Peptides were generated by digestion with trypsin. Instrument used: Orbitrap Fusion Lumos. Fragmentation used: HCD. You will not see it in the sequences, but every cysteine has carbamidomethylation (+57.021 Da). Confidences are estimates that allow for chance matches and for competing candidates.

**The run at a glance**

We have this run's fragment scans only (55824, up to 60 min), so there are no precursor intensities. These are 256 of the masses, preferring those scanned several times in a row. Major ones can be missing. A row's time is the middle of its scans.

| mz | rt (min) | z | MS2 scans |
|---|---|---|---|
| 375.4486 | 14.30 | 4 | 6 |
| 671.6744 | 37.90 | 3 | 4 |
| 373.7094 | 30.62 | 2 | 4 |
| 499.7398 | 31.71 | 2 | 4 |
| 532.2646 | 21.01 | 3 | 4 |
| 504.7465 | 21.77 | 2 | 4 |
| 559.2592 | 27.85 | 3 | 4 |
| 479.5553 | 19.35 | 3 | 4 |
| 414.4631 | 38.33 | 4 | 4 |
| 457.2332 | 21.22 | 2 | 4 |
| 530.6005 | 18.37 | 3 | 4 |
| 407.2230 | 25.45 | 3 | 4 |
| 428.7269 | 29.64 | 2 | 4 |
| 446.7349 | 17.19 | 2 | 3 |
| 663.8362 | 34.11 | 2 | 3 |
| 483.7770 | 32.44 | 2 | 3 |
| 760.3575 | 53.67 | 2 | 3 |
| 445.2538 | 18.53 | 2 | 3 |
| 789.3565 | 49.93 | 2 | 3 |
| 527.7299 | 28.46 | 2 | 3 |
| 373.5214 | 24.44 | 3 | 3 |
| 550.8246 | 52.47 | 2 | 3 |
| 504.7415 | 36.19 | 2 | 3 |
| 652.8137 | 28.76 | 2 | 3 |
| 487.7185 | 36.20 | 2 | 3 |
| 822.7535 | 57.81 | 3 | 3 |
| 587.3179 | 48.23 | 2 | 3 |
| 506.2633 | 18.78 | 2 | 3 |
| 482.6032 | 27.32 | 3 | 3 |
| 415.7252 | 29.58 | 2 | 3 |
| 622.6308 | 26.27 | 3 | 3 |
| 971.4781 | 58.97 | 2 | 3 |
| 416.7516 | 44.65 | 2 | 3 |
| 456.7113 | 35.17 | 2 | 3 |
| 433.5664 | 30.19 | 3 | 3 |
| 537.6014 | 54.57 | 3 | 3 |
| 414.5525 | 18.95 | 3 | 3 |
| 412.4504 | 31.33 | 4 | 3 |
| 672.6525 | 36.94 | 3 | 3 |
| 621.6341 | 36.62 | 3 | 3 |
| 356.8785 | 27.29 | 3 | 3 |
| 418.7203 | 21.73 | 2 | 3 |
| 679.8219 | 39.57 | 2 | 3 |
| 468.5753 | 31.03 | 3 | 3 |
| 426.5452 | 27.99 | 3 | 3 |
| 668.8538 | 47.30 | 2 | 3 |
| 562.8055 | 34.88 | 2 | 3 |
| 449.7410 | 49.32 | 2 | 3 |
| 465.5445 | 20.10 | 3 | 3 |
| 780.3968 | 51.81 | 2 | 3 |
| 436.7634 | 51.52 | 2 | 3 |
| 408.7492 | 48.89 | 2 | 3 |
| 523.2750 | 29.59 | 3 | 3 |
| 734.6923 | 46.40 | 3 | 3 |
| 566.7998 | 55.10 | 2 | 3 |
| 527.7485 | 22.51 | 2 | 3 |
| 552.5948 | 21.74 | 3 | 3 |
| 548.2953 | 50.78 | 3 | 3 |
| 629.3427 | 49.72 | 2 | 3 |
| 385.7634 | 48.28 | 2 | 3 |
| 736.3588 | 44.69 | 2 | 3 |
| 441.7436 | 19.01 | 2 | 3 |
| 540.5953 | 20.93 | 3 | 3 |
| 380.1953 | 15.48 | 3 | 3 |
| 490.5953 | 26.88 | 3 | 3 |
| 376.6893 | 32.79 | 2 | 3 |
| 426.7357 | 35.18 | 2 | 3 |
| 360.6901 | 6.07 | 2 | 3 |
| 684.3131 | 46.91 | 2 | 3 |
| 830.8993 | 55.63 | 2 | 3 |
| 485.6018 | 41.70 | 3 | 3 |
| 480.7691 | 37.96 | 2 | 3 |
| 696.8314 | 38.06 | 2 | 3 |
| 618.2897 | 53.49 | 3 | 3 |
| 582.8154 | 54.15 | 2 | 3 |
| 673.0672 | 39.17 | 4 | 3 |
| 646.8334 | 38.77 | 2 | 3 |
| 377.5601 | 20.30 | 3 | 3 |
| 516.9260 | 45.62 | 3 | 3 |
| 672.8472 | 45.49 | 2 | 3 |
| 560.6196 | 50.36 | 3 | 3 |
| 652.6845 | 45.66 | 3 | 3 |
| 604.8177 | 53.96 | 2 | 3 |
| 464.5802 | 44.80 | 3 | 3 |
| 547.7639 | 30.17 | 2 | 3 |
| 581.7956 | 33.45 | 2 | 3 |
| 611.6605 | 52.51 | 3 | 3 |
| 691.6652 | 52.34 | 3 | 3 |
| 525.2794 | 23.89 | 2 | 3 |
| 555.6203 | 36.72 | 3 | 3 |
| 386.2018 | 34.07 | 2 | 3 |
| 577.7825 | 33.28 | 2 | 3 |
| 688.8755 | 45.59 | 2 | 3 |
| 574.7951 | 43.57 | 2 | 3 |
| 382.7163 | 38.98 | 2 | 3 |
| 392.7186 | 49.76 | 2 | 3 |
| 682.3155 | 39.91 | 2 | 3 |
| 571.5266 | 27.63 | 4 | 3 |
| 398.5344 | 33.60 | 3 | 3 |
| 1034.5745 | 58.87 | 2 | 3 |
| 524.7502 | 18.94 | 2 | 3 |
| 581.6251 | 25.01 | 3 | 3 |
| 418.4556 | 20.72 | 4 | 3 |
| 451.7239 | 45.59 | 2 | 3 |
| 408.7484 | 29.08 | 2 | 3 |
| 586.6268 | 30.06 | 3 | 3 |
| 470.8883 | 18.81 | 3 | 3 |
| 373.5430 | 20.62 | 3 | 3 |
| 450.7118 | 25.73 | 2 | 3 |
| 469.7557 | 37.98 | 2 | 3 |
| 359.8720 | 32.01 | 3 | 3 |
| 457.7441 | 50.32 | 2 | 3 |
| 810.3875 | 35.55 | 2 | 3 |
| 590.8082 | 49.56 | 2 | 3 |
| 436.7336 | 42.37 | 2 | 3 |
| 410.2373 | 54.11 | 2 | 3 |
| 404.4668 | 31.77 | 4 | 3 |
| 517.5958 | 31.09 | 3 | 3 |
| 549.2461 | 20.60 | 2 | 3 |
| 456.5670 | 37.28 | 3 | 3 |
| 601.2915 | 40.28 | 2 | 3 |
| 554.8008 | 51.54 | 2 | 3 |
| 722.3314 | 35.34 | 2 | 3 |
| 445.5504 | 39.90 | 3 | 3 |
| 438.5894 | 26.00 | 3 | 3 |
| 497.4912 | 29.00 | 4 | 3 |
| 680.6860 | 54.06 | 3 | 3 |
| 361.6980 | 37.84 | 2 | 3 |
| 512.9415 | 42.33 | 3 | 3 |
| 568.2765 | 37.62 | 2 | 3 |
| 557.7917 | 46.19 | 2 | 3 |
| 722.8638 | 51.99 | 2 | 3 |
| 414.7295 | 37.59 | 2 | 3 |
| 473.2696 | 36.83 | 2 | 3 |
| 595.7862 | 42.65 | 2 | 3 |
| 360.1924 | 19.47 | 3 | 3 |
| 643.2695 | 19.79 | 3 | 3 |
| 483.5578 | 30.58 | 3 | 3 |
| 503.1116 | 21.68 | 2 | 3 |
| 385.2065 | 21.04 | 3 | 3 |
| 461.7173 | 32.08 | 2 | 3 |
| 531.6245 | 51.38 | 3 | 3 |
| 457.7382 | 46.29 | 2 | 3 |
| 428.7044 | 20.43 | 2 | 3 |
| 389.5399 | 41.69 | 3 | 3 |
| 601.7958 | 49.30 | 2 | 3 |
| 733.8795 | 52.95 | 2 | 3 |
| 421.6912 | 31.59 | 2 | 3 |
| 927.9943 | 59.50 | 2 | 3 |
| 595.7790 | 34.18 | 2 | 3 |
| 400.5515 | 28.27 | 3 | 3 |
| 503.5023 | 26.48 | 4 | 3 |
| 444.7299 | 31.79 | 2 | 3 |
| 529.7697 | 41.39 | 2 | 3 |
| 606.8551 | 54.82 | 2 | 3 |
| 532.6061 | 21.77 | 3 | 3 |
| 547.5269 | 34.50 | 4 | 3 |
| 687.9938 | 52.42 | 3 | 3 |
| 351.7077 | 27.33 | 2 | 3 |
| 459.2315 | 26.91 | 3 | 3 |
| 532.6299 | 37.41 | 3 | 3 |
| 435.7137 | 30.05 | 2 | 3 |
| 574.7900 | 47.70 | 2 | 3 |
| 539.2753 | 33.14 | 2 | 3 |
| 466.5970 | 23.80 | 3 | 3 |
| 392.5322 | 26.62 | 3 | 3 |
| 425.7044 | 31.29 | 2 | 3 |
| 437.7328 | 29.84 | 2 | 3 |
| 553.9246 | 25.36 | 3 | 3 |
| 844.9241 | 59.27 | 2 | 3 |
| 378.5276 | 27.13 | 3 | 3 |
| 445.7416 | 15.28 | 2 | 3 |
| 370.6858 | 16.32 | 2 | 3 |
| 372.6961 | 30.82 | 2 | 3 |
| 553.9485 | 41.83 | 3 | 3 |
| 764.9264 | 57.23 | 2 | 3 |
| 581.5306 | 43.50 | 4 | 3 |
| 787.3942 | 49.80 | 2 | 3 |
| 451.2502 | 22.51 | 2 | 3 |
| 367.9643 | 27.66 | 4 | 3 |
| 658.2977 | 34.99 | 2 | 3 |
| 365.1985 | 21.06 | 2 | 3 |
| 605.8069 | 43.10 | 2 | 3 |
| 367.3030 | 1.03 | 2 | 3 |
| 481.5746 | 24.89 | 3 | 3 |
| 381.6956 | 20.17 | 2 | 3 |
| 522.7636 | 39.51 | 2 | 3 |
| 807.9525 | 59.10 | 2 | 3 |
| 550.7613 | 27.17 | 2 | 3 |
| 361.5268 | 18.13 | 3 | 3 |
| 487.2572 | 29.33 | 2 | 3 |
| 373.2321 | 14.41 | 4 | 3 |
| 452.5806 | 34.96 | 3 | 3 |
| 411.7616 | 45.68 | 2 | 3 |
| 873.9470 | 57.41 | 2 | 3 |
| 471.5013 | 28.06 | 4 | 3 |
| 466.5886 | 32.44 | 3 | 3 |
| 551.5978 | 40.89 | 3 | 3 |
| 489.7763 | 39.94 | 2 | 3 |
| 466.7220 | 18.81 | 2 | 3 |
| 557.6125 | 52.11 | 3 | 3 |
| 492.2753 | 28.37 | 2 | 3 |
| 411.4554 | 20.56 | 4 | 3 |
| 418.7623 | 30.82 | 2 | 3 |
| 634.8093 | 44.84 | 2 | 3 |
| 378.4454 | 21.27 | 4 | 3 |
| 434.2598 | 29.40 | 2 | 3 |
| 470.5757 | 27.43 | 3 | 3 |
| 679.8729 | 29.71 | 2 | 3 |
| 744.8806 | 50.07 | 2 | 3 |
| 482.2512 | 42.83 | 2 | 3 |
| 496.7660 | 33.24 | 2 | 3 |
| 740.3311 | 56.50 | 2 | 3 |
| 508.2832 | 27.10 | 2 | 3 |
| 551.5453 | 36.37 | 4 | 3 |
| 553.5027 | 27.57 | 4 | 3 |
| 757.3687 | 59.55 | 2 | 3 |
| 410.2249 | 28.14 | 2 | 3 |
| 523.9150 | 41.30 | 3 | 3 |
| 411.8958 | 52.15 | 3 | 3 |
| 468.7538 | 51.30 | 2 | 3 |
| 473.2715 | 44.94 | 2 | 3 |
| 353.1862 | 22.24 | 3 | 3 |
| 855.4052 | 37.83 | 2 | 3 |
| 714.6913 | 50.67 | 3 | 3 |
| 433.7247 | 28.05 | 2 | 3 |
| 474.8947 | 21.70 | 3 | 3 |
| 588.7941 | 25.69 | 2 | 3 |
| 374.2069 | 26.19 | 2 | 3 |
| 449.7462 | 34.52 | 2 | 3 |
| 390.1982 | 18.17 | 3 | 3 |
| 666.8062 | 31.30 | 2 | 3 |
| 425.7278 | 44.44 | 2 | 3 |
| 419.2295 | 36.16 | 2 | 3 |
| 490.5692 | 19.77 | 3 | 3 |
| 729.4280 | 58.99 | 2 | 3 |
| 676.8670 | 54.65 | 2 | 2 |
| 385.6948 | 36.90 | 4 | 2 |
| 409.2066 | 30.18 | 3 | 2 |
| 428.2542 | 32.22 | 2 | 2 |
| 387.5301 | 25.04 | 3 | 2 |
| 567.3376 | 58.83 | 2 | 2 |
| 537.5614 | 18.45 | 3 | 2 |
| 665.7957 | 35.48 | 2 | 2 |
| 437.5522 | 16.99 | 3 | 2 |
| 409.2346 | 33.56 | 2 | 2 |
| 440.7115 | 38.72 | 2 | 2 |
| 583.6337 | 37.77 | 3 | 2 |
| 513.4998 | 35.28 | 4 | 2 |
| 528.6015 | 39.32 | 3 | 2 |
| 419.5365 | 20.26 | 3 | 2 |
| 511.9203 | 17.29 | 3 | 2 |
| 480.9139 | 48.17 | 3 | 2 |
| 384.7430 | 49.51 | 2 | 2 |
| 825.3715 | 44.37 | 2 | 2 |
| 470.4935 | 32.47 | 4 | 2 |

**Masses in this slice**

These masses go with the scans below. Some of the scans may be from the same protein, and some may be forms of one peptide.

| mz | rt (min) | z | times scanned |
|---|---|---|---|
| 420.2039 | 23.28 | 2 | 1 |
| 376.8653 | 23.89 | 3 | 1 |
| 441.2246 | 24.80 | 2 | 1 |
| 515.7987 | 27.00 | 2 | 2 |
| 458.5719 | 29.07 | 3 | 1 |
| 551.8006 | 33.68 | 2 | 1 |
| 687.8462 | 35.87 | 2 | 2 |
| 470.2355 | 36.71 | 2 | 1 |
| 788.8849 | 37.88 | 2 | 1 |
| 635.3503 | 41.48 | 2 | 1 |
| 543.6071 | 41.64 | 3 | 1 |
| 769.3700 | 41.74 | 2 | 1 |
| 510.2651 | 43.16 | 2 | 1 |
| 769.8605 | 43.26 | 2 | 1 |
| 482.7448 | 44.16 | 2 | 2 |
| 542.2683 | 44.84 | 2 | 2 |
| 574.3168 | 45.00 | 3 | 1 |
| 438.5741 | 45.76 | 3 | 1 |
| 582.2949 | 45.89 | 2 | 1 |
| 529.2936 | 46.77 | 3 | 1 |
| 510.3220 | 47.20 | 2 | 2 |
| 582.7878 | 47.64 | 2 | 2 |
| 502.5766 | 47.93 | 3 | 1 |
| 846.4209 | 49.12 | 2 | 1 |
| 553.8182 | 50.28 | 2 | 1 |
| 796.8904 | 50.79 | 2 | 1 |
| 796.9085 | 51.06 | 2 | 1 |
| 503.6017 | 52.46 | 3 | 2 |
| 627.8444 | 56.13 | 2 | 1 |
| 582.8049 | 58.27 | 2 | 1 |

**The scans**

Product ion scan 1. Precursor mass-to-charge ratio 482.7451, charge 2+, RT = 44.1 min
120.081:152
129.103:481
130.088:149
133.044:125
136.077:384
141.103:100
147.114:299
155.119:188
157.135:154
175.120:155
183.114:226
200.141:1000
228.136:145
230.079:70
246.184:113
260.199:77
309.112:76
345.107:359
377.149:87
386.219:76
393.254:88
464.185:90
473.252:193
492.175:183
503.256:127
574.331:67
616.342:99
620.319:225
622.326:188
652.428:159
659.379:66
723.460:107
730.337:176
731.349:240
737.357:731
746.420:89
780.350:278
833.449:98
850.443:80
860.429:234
Assigned peaks:
120.081,immonium F
129.103,y1-H2O
130.088,y1-NH3
147.114,y1
200.141,a2
228.136,b2
246.184,y2
345.107,internal-DND
377.149,internal-NDF
393.254,y3
492.175,internal-DNDF
622.326,y5
737.357,y6
850.443,y7
Shortlist:
1. NIDNDFVK, 99%

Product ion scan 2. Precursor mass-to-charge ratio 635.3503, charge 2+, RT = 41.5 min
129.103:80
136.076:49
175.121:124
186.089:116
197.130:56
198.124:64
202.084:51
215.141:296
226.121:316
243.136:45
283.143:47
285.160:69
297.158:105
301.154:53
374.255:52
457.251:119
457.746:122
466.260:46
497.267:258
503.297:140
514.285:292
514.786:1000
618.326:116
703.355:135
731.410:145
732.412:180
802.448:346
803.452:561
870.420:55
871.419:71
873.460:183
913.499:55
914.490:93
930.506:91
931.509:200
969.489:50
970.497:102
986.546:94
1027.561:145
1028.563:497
Assigned peaks:
175.121,y1
215.141,a2
243.136,b2
297.158,internal-PQA
301.154,y5-NH3²⁺
374.255,y3
503.297,y4
514.285,y9²⁺
618.326,y5
731.410,y6
802.448,y7
930.506,y8
1027.561,y9
Shortlist:
1. ELPQALDEAKR, 99%

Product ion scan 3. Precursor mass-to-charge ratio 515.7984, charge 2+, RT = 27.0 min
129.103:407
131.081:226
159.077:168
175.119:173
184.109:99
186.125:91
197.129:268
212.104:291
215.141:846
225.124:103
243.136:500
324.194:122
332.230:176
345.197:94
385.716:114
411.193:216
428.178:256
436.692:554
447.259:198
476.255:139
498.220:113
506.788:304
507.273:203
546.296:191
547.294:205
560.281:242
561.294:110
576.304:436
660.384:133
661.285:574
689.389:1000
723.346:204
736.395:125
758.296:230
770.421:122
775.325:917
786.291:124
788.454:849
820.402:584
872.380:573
Assigned peaks:
129.103,y1-H2O
186.125,internal-GK
215.141,a2
225.124,b2-H2O
243.136,b2
324.194,b3-H2O
332.230,y3
345.197,y6²⁺
447.259,y4
506.788,prec-H2O²⁺
576.304,y5
689.389,y6
788.454,y7
Shortlist:
1. ELVLEDGKK, 99%

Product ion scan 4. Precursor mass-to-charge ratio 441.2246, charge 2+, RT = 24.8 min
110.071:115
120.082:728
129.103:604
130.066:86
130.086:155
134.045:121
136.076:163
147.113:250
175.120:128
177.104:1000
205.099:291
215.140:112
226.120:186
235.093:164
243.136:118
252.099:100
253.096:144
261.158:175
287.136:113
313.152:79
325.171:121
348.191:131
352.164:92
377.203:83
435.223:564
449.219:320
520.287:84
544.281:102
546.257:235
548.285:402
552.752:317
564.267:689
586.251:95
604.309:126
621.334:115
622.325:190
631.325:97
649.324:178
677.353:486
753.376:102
Assigned peaks:
120.082,immonium F
129.103,y1-H2O
130.086,y1-NH3
147.113,y1
177.104,a2
205.099,b2
215.140,internal-IE-CO
243.136,internal-IE
261.158,y2
348.191,y3
435.223,y4
546.257,y5-H2O
564.267,y5
677.353,y6
Shortlist:
1. GFIESSNK, 99%

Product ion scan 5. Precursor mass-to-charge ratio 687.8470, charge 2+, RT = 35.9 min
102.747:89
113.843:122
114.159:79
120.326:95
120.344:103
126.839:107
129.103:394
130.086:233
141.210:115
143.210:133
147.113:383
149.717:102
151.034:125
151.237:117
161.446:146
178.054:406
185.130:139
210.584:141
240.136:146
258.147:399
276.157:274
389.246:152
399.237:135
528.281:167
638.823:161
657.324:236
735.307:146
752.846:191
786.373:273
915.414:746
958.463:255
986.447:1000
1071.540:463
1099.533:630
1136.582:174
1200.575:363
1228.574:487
Assigned peaks:
129.103,y1-H2O
130.086,y1-NH3
147.113,y1
185.130,internal-AL
258.147,y2-H2O
276.157,y2
389.246,y3
399.237,b3
528.281,b4
657.324,b5
786.373,b6
915.414,b7
986.447,b8
1071.540,a9
1099.533,b9
1200.575,y10-H2O
1228.574,b10
Shortlist:
1. RLEEEQ[+0.9840]EALEK, 99%

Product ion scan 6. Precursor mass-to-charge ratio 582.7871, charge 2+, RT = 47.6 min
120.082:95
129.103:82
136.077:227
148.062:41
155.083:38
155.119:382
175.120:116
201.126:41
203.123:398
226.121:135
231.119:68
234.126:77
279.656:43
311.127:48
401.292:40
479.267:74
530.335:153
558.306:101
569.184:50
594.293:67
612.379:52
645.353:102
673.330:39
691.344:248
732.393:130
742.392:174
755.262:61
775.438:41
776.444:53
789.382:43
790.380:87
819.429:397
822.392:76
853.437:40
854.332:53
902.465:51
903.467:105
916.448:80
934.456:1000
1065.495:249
Assigned peaks:
175.120,y1
203.123,a2
231.119,b2
401.292,y3
530.335,y4
645.353,y5
732.393,y6
819.429,y7
916.448,y8-H2O
934.456,y8
1065.495,y9
Shortlist:
1. VMDSSDQ[+0.9840]LIR, 99%

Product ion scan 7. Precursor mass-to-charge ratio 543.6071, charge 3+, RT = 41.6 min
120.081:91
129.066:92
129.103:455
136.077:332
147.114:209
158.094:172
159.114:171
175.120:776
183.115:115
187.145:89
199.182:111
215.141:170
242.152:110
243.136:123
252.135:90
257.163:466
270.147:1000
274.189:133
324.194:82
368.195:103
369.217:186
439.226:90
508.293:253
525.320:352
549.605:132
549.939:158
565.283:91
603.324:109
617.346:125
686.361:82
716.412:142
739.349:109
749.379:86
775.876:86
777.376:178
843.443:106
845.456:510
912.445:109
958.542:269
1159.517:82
Assigned peaks: nothing assigned
Shortlist: no confident match

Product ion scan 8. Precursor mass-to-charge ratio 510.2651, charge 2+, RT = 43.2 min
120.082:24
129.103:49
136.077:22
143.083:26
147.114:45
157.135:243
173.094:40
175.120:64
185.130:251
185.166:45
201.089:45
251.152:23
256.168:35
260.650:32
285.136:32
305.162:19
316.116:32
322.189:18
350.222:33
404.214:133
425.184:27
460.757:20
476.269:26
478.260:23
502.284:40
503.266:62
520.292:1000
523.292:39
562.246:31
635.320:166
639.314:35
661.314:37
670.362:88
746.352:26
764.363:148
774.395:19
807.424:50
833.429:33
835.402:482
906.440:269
Assigned peaks:
120.082,immonium F
143.083,internal-AA
157.135,a2
173.094,internal-AE-CO
175.120,y1
185.130,b2
201.089,internal-AE
256.168,b3
260.650,y4²⁺
305.162,y2-NH3
316.116,internal-AED
322.189,y2
502.284,y4-H2O
503.266,y4-NH3
520.292,y4
635.320,y5
746.352,y6-H2O
764.363,y6
835.402,y7
906.440,y8
Shortlist:
1. LAAEDPTFR, 99%
Probably co-isolated: VLHFYNVK, charge 2, m/z 510.29; its peaks: y1 147.114, b3 350.222, y4 523.292, y5 670.362, b6 774.395, y6 807.424

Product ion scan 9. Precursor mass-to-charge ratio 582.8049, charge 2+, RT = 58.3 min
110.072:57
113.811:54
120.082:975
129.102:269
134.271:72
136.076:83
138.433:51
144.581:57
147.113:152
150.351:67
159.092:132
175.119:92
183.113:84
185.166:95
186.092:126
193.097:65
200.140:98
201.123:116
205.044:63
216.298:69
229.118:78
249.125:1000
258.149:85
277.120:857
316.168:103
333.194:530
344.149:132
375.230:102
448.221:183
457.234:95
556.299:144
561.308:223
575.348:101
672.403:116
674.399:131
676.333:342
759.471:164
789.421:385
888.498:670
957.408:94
Assigned peaks:
120.082,immonium F
129.102,y1-H2O
147.113,y1
159.092,immonium W
201.123,internal-EV-CO
229.118,internal-EV
249.125,a2
277.120,b2
316.168,y2-NH3
333.194,y2
344.149,internal-DLD
448.221,y3
457.234,internal-EVID
561.308,y4
676.333,y5
789.421,y6
888.498,y7
Shortlist:
1. FEVIDLDWK, 99%

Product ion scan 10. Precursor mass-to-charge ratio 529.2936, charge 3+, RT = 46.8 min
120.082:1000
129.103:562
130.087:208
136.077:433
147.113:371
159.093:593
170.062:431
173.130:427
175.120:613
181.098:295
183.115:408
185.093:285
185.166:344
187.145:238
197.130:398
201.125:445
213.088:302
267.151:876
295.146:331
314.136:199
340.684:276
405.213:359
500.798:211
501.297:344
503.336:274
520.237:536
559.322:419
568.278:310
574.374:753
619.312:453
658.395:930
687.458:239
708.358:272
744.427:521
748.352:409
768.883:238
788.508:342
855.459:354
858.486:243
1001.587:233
Assigned peaks:
175.120,y1
500.798,y9²⁺
503.336,y4
568.278,b5-H2O
574.374,y5
687.458,y6
788.508,y7
Shortlist:
1. QLETNPDTIASIKR, 90%

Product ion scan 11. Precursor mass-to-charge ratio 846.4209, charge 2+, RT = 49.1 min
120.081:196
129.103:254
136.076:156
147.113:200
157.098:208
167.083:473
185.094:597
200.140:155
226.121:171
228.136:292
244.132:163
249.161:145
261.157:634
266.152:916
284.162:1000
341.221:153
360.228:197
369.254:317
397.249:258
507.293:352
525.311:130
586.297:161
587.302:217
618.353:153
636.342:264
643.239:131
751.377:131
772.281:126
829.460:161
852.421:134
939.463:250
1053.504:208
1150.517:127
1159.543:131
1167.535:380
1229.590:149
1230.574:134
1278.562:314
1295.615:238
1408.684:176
Assigned peaks:
120.081,immonium F
129.103,y1-H2O
147.113,y1
157.098,a2
167.083,b2-H2O
185.094,b2
244.132,y2-NH3
261.157,y2
266.152,b3-H2O
284.162,b3
341.221,internal-VIQ
360.228,y3
369.254,a4
397.249,b4
507.293,y4
525.311,b5
636.342,y5
751.377,y6
852.421,y7
939.463,y8
1053.504,y9
1150.517,y10-NH3
1167.535,y10
1278.562,y11-NH3
1295.615,y11
1408.684,y12
Shortlist:
1. PSVIQNNSTDEFVNK, 99%

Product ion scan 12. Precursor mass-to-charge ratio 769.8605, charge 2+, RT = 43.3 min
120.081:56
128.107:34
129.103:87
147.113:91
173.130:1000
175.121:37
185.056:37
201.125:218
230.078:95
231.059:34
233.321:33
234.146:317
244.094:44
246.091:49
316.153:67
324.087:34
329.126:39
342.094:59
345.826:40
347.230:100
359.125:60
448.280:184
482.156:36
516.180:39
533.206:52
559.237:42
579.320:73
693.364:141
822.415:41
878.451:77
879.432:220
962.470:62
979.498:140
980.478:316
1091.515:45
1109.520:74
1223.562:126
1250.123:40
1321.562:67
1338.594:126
Assigned peaks:
129.103,y1-H2O
147.113,y1
173.130,a2
201.125,b2
230.078,internal-DN
234.146,y2
244.094,internal-NE
246.091,internal-NM
316.153,b3
347.230,y3
359.125,internal-DNE
448.280,y4
559.237,b5
579.320,y5
693.364,y6
822.415,y7
879.432,y8
962.470,y9-H2O
980.478,y9
1091.515,y10-H2O
1109.520,y10
1223.562,y11
1321.562,y12-NH3
1338.594,y12
Shortlist:
1. SIDNETGQ[+0.9840]NMTISK, 95%

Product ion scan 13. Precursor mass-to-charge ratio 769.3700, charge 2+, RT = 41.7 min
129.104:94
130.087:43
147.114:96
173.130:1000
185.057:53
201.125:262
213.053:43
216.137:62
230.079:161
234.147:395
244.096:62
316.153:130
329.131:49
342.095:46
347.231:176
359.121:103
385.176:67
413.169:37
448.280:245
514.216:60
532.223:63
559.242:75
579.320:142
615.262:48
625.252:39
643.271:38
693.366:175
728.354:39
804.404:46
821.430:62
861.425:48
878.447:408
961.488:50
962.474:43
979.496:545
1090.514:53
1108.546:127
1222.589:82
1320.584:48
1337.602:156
Compared with scan 12, this peptide measures about 0.98 Da lighter. Shared peaks include that scan's b3, b5, y1, y2, y3, y4, y5 and y6. Shifted by that mass: that scan's y7 to 821.430, y8 to 878.447, y9 to 979.496, y10 to 1108.546, y11 to 1222.589.
Assigned peaks:
129.104,y1-H2O
130.087,y1-NH3
147.114,y1
173.130,a2
201.125,b2
216.137,y2-H2O
230.079,internal-DN
234.147,y2
244.096,internal-NE
316.153,b3
347.231,y3
359.121,internal-DNE
413.169,b4-NH3
448.280,y4
559.242,b5
579.320,y5
693.366,y6
804.404,y7-NH3
821.430,y7
861.425,y8-NH3
878.447,y8
961.488,y9-H2O
962.474,y9-NH3
979.496,y9
1108.546,y10
1222.589,y11
1320.584,y12-NH3
1337.602,y12
Shortlist:
1. SIDNETGQNMTISK, 99%

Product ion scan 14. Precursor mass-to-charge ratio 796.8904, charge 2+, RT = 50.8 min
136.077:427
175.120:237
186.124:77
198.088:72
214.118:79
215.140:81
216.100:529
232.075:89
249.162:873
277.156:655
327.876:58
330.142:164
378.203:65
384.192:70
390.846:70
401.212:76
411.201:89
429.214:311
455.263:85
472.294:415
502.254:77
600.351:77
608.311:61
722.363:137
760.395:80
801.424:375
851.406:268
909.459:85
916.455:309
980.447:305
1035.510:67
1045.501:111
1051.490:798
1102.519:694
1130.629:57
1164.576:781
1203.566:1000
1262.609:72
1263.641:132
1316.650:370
Assigned peaks:
175.120,y1
198.088,b2-H2O
216.100,b2
330.142,b3
411.201,b4-H2O
429.214,b4
608.311,y5
722.363,y6
851.406,y7
980.447,y8
1051.490,y9
1164.576,y10
1263.641,y11
Shortlist:
1. NTNVIAEENFTNAR, 99%
Probably co-isolated: IYITGQDSNQPSLR, charge 2, m/z 796.42; its peaks: b2 277.156, y4 472.294, y5 600.351, y7 801.424, y8 916.455

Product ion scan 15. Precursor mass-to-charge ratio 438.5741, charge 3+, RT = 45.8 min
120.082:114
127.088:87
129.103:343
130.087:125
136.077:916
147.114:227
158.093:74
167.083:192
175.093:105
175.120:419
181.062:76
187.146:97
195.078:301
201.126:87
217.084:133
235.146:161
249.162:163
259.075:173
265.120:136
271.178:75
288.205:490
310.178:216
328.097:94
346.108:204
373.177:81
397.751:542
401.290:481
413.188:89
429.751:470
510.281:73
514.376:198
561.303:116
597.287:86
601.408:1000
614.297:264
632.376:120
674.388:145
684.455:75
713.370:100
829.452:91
Assigned peaks:
129.103,y1-H2O
130.087,y1-NH3
136.077,immonium Y
147.114,y1
249.162,a2
310.178,y2
510.281,y8-H2O²⁺
Shortlist:
1. LYEDKELIYK, 60%

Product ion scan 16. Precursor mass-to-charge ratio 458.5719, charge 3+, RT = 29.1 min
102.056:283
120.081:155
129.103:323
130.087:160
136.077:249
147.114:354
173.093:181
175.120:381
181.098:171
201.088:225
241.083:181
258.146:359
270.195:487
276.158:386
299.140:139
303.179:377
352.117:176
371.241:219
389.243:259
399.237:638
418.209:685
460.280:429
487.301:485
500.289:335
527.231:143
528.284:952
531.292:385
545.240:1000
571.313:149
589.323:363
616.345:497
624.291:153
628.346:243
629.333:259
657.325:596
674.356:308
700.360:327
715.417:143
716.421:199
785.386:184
Compared with scan 5, the neutral mass is about 0.99 Da lighter. Shared peaks include that scan's b3, b4, b5, y1, y2 and y3. Moved by the same mass: that scan's b6 to 785.386.
Assigned peaks:
102.056,immonium E
129.103,y1-H2O
130.087,y1-NH3
147.114,y1
173.093,internal-EA-CO
201.088,internal-EA
258.146,y2-H2O
270.195,b2
276.158,y2
371.241,a3
389.243,y3
399.237,b3
460.280,y4
500.289,a4
528.284,b4
571.313,y5-H2O
589.323,y5
629.333,a5
657.325,b5
700.360,y6-NH3
785.386,b6
Shortlist:
1. RLEEEQEALEK, 99%

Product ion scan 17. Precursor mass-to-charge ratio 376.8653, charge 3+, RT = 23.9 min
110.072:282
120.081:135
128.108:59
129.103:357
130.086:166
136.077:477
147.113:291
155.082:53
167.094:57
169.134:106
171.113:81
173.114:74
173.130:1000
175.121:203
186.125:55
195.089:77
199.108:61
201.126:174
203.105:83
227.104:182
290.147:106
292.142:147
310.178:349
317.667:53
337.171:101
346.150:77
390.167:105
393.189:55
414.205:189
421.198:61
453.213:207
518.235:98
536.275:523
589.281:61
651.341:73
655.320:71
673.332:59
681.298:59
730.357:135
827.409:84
Assigned peaks:
110.072,immonium H
129.103,y1-H2O
130.086,y1-NH3
136.077,immonium Y
147.113,y1
155.082,internal-PG
167.094,internal-GH-CO
171.113,internal-TP-CO
173.130,a2
195.089,internal-GH
199.108,internal-TP
201.126,b2
227.104,internal-PE
292.142,internal-PGH
310.178,y2
337.171,y5²⁺
390.167,internal-PEY
393.189,internal-TPGH
414.205,y7²⁺
518.235,internal-PGHPE
536.275,y4
655.320,y5-H2O
673.332,y5
730.357,y6
827.409,y7
Shortlist:
1. SLTPGHPEYK, 99%

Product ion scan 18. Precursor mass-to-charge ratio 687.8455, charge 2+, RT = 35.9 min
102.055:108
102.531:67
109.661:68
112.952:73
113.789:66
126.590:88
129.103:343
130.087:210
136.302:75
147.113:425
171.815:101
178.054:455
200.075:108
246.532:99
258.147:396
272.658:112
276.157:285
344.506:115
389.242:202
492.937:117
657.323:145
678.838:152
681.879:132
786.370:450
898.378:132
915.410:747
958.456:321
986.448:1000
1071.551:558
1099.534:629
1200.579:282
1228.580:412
The same precursor as scan 5 and at about the same time. Recurring here: scan 5's b6, b7, b8, b9, b10, y1, y2 and y3.
Assigned peaks:
102.055,immonium E
129.103,y1-H2O
130.087,y1-NH3
147.113,y1
258.147,y2-H2O
276.157,y2
389.242,y3
657.323,b5
678.838,prec-H2O²⁺
786.370,b6
898.378,b7-NH3
915.410,b7
958.456,a8
986.448,b8
1099.534,b9
1200.579,y10-H2O
1228.580,b10
Shortlist:
1. RLEEEQ[+0.9840]EALEK, 99%

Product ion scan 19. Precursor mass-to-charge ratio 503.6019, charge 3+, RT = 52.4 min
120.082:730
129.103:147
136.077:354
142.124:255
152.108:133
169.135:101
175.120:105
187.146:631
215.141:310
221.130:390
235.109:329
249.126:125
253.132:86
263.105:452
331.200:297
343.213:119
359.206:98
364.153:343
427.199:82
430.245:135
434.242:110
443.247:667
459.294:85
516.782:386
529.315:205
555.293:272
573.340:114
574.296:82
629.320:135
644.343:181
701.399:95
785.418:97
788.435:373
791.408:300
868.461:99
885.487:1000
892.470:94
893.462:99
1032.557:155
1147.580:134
Assigned peaks:
120.082,immonium F
129.103,y1-H2O
187.146,a2
215.141,b2
221.130,internal-TF-CO
235.109,internal-FD-CO
249.126,internal-TF
263.105,internal-FD
331.200,y3
364.153,internal-TFD
427.199,internal-PSQN
434.242,y8-H2O²⁺
443.247,y8²⁺
459.294,y4
516.782,y9²⁺
555.293,internal-PSQNK
573.340,y5
574.296,y10²⁺
629.320,b11-H2O²⁺
701.399,y6
788.435,y7
868.461,y8-NH3
885.487,y8
1032.557,y9
1147.580,y10
Shortlist:
1. LTFDFPSQNKPSK, 99%

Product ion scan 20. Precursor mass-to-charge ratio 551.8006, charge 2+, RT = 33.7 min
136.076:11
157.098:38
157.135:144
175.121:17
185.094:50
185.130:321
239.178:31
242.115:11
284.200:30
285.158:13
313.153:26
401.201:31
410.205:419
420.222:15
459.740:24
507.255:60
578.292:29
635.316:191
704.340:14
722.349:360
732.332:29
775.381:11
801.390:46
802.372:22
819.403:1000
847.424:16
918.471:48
Assigned peaks:
157.098,internal-PS-CO
157.135,a2
175.121,y1
185.094,internal-PS
185.130,b2
242.115,internal-PSG
284.200,b3
313.153,internal-PSGA
401.201,y9-H2O²⁺
410.205,y9²⁺
420.222,y4
459.740,y10²⁺
507.255,y5
578.292,y6
635.316,y7
704.340,y8-H2O
722.349,y8
801.390,y9-H2O
802.372,y9-NH3
819.403,y9
918.471,y10
Shortlist:
1. ALVPSGASTGSR, 99%

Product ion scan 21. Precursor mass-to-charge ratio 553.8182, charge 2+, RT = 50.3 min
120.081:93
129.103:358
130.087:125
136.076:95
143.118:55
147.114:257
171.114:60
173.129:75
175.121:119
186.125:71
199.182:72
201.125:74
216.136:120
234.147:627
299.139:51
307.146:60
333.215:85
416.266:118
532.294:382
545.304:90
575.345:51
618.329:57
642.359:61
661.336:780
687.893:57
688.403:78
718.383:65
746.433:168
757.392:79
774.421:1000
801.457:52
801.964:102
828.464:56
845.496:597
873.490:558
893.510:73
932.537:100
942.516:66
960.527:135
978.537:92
Assigned peaks:
120.081,immonium F
129.103,y1-H2O
130.087,y1-NH3
147.114,y1
216.136,y2-H2O
234.147,y2
333.215,y3
532.294,b4
545.304,prec-NH3²⁺
575.345,y5
661.336,b5
757.392,b6-NH3
774.421,b6
845.496,a7
873.490,b7
942.516,b8-H2O
960.527,b8
Shortlist:
1. RIFDELVSK, 99%

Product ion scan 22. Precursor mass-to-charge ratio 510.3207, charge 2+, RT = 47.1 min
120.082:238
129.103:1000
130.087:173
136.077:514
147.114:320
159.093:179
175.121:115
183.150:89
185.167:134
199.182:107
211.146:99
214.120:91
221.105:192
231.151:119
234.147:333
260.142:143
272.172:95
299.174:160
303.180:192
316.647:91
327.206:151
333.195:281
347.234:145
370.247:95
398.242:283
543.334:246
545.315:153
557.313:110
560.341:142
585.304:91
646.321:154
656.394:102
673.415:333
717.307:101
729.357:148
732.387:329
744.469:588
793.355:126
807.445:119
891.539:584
Assigned peaks:
120.082,immonium F
129.103,y1-H2O
130.087,y1-NH3
147.114,y1
234.147,y2
299.174,internal-AIN
327.206,internal-INV
347.234,y3
398.242,internal-AINV
557.313,b5-NH3
560.341,y5
673.415,b6
744.469,y7
891.539,y8
Shortlist:
1. KFAINVISK, 99%

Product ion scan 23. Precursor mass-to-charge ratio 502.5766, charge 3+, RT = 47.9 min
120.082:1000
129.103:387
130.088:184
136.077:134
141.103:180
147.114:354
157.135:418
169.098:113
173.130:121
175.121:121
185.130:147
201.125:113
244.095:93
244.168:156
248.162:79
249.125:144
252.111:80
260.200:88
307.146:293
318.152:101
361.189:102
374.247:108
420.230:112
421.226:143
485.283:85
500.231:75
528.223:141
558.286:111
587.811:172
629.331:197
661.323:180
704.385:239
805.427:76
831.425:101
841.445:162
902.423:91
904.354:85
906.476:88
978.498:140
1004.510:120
Assigned peaks:
120.082,immonium F
129.103,y1-H2O
130.088,y1-NH3
147.114,y1
249.125,a2
260.200,y2
374.247,y3
485.283,y4-H2O
500.231,a4
528.223,b4
558.286,y9²⁺
831.425,y7
904.354,b7
978.498,y8
Shortlist:
1. FENHFDNVENLK, 99%
Probably co-isolated: ALM[+15.9949]GLYHGQVLCK, charge 3, m/z 502.60; its peaks: b2 185.130, y2 307.146, y3 420.230, y6 704.385, y7 841.445, y8 1004.510

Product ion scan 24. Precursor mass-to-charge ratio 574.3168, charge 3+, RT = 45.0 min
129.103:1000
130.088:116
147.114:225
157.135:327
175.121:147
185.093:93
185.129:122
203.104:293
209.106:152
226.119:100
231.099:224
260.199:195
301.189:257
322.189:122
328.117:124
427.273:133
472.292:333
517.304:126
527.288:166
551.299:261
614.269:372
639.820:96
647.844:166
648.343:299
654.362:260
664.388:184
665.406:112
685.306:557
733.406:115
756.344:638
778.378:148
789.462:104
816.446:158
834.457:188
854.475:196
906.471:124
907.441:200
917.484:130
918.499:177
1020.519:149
Assigned peaks:
129.103,y1-H2O
130.088,y1-NH3
147.114,y1
157.135,a2
185.129,b2
260.199,y2
328.117,internal-PDD
427.273,b4
517.304,y4
647.844,y11²⁺
654.362,y5
816.446,y14-H2O²⁺
854.475,y7
Shortlist:
1. ALKNPDDLSLHQELK, 99%

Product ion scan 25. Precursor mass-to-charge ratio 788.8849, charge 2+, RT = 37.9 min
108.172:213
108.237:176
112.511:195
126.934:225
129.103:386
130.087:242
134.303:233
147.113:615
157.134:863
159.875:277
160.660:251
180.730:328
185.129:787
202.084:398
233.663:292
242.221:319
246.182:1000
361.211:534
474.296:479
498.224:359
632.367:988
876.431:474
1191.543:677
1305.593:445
Assigned peaks:
129.103,y1-H2O
130.087,y1-NH3
147.113,y1
157.134,a2
185.129,b2
202.084,internal-SN
246.182,y2
361.211,y3
474.296,y4
632.367,y6
876.431,y8
1191.543,y11
1305.593,y12
Shortlist:
1. LASNSNNDEGTLDVK, 99%

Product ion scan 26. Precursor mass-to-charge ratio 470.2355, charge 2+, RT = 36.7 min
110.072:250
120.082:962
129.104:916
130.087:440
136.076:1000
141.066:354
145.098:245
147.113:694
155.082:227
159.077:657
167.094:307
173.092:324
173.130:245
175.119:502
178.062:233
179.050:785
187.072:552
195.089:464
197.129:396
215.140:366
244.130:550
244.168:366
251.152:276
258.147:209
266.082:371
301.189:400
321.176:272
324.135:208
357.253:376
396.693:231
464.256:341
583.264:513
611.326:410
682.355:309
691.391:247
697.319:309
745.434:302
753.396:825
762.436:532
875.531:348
Assigned peaks:
120.082,immonium F
129.104,y1-H2O
130.087,y1-NH3
136.076,immonium Y
147.113,y1
155.082,internal-GP
159.077,a2
187.072,b2
244.168,y2
301.189,y3
464.256,y4
611.326,y5
682.355,y6
753.396,y7
Shortlist:
1. GEAAFYGPK, 99%

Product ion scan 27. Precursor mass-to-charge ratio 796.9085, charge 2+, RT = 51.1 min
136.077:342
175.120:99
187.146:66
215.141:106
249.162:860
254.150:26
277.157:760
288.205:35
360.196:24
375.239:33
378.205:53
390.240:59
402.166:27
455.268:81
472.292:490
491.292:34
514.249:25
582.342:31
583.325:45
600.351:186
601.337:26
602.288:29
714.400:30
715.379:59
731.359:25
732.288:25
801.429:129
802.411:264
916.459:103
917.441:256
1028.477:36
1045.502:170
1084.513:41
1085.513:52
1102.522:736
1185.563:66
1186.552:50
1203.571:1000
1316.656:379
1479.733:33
Assigned peaks:
136.077,immonium Y
175.120,y1
187.146,internal-IT-CO
215.141,internal-IT
249.162,a2
277.157,b2
288.205,y2
360.196,internal-YIT-H2O
375.239,y3
378.205,internal-YIT
390.240,b3
402.166,internal-TGQD
455.268,y4-NH3
472.292,y4
491.292,b4
514.249,y9-H2O²⁺
582.342,y5-H2O
583.325,y5-NH3
600.351,y5
602.288,y11²⁺
715.379,y6
731.359,y13-H2O²⁺
802.411,y7
917.441,y8
1028.477,y9-NH3
1045.502,y9
1084.513,y10-H2O
1085.513,y10-H2O+i
1102.522,y10
1185.563,y11-H2O
1186.552,y11-NH3
1203.571,y11
1316.656,y12
1479.733,y13
Shortlist:
1. IYITGQDSN[+0.9840]QPSLR, 95%

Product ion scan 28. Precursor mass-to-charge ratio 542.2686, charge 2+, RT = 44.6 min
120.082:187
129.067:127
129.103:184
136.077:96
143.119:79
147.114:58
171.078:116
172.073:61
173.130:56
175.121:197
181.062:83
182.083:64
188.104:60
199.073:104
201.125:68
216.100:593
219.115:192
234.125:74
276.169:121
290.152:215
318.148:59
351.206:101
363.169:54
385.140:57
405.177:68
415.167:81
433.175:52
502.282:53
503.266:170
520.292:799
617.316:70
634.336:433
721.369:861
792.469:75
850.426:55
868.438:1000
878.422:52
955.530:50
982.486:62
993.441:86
Assigned peaks:
120.082,immonium F
175.121,y1
188.104,a2
199.073,b2-NH3
216.100,b2
363.169,b3
433.175,b4-NH3
502.282,y4-H2O
503.266,y4-NH3
520.292,y4
634.336,y5
721.369,y6
850.426,y7-H2O
868.438,y7
982.486,y8
Shortlist:
1. TNFSNPTFR, 99%

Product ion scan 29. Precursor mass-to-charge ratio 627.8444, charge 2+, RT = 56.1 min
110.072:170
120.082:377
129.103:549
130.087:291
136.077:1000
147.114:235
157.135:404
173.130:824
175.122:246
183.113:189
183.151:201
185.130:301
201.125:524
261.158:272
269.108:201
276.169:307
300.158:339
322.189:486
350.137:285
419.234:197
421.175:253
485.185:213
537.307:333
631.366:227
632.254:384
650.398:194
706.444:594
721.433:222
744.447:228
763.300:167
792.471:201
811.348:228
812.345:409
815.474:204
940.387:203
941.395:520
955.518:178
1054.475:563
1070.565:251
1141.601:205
Assigned peaks:
129.103,y1-H2O
130.087,y1-NH3
136.077,immonium Y
147.114,y1
157.135,a2
185.130,b2
261.158,y2
300.158,b3
350.137,internal-ADY
419.234,internal-YAAI
421.175,internal-ADYA
537.307,y4
650.398,y5
721.433,y6
792.471,y7
1070.565,y9
1141.601,y10
Shortlist:
1. IADYAAIYLNK, 99%

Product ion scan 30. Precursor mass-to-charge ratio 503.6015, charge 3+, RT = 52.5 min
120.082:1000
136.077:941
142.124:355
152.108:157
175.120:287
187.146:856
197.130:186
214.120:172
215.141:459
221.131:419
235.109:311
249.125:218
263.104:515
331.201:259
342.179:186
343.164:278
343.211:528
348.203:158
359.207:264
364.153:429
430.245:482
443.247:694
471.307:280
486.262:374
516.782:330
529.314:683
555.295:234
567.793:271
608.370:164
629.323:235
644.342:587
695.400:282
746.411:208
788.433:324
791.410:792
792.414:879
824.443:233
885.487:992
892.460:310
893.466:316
Same precursor as scan 19 and at about the same time. The peaks in common include scan 19's b2, y3, y7, y8, y8²⁺ and y9²⁺.
Assigned peaks:
120.082,immonium F
187.146,a2
197.130,b2-H2O
215.141,b2
331.201,y3
364.153,internal-TFD
443.247,y8²⁺
516.782,y9²⁺
555.295,internal-PSQNK
629.323,b11-H2O²⁺
788.433,y7
885.487,y8
Shortlist:
1. LTFDFPSQNKPSK, 90%

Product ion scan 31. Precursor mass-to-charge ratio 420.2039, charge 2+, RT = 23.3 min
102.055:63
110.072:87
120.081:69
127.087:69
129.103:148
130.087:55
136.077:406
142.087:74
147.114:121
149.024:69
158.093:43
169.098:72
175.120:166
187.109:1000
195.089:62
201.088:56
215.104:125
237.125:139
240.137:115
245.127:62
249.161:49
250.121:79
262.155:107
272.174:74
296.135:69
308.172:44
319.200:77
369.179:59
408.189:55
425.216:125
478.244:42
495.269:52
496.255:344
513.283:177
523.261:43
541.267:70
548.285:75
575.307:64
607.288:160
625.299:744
Assigned peaks:
102.055,immonium E
136.077,immonium Y
158.093,y1-NH3
175.120,y1
187.109,a2
201.088,internal-EA
215.104,b2
245.127,y2-NH3
262.155,y2
408.189,y3-NH3
425.216,y3
478.244,y4-H2O
496.255,y4
607.288,y5-H2O
625.299,y5
Shortlist:
1. DVEAYSR, 98%

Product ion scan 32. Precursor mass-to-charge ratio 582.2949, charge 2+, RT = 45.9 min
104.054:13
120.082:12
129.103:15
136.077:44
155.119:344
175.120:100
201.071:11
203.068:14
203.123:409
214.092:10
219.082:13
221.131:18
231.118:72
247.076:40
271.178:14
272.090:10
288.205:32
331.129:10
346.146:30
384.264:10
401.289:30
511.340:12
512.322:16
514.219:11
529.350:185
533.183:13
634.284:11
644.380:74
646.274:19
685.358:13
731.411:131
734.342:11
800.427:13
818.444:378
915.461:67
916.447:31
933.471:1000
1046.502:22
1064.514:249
Relative to scan 6, the neutral mass is about 0.98 Da lighter. The peaks in common include scan 6's b2, y1 and y3. Moved by the same mass: scan 6's y4 to 529.350, y5 to 644.380, y6 to 731.411, y7 to 818.444, y8 to 933.471.
Assigned peaks:
104.054,immonium M
175.120,y1
203.068,internal-DS
203.123,a2
219.082,internal-MD-CO
231.118,b2
247.076,internal-MD
271.178,y2-NH3
288.205,y2
331.129,internal-SDQ
346.146,b3
384.264,y3-NH3
401.289,y3
511.340,y4-H2O
512.322,y4-NH3
529.350,y4
644.380,y5
731.411,y6
800.427,y7-H2O
818.444,y7
915.461,y8-H2O
916.447,y8-NH3
933.471,y8
1046.502,y9-H2O
1064.514,y9
Shortlist:
1. VMDSSDQLIR, 99%

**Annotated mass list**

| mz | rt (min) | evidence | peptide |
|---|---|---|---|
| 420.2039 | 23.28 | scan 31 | DVEAYSR |
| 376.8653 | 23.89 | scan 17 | SLTPGHPEYK |
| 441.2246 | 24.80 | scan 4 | GFIESSNK |
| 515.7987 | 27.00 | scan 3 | ELVLEDGKK |
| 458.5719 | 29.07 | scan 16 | RLEEEQEALEK |
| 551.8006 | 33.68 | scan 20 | ALVPSGASTGSR |
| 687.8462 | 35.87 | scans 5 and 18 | RLEEEQ[+0.9840]EALEK |
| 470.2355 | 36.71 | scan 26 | GEAAFYGPK |
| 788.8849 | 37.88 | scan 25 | LASNSNNDEGTLDVK |
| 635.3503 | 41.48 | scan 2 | ELPQALDEAKR |
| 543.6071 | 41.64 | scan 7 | unknown |
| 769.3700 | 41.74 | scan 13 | SIDNETGQNMTISK |
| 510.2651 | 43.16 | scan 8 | LAAEDPTFR |
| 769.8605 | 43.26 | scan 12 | SIDNETGQ[+0.9840]NMTISK |
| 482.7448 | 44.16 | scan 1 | NIDNDFVK |
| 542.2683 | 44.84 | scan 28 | TNFSNPTFR |
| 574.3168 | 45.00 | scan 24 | ALKNPDDLSLHQELK |
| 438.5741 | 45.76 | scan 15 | LYEDKELIYK (uncertain) |
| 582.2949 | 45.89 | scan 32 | VMDSSDQLIR |
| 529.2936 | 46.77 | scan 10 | QLETNPDTIASIKR |
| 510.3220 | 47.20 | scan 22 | KFAINVISK |
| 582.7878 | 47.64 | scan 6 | VMDSSDQ[+0.9840]LIR |
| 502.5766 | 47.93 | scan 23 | FENHFDNVENLK |
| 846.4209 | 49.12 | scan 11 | PSVIQNNSTDEFVNK |
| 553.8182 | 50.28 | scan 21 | RIFDELVSK |
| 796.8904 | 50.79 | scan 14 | NTNVIAEENFTNAR |
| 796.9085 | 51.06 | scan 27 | IYITGQDSN[+0.9840]QPSLR |
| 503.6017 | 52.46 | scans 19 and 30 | LTFDFPSQNKPSK |
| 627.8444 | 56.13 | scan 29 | IADYAAIYLNK |
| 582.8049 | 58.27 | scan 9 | FEVIDLDWK |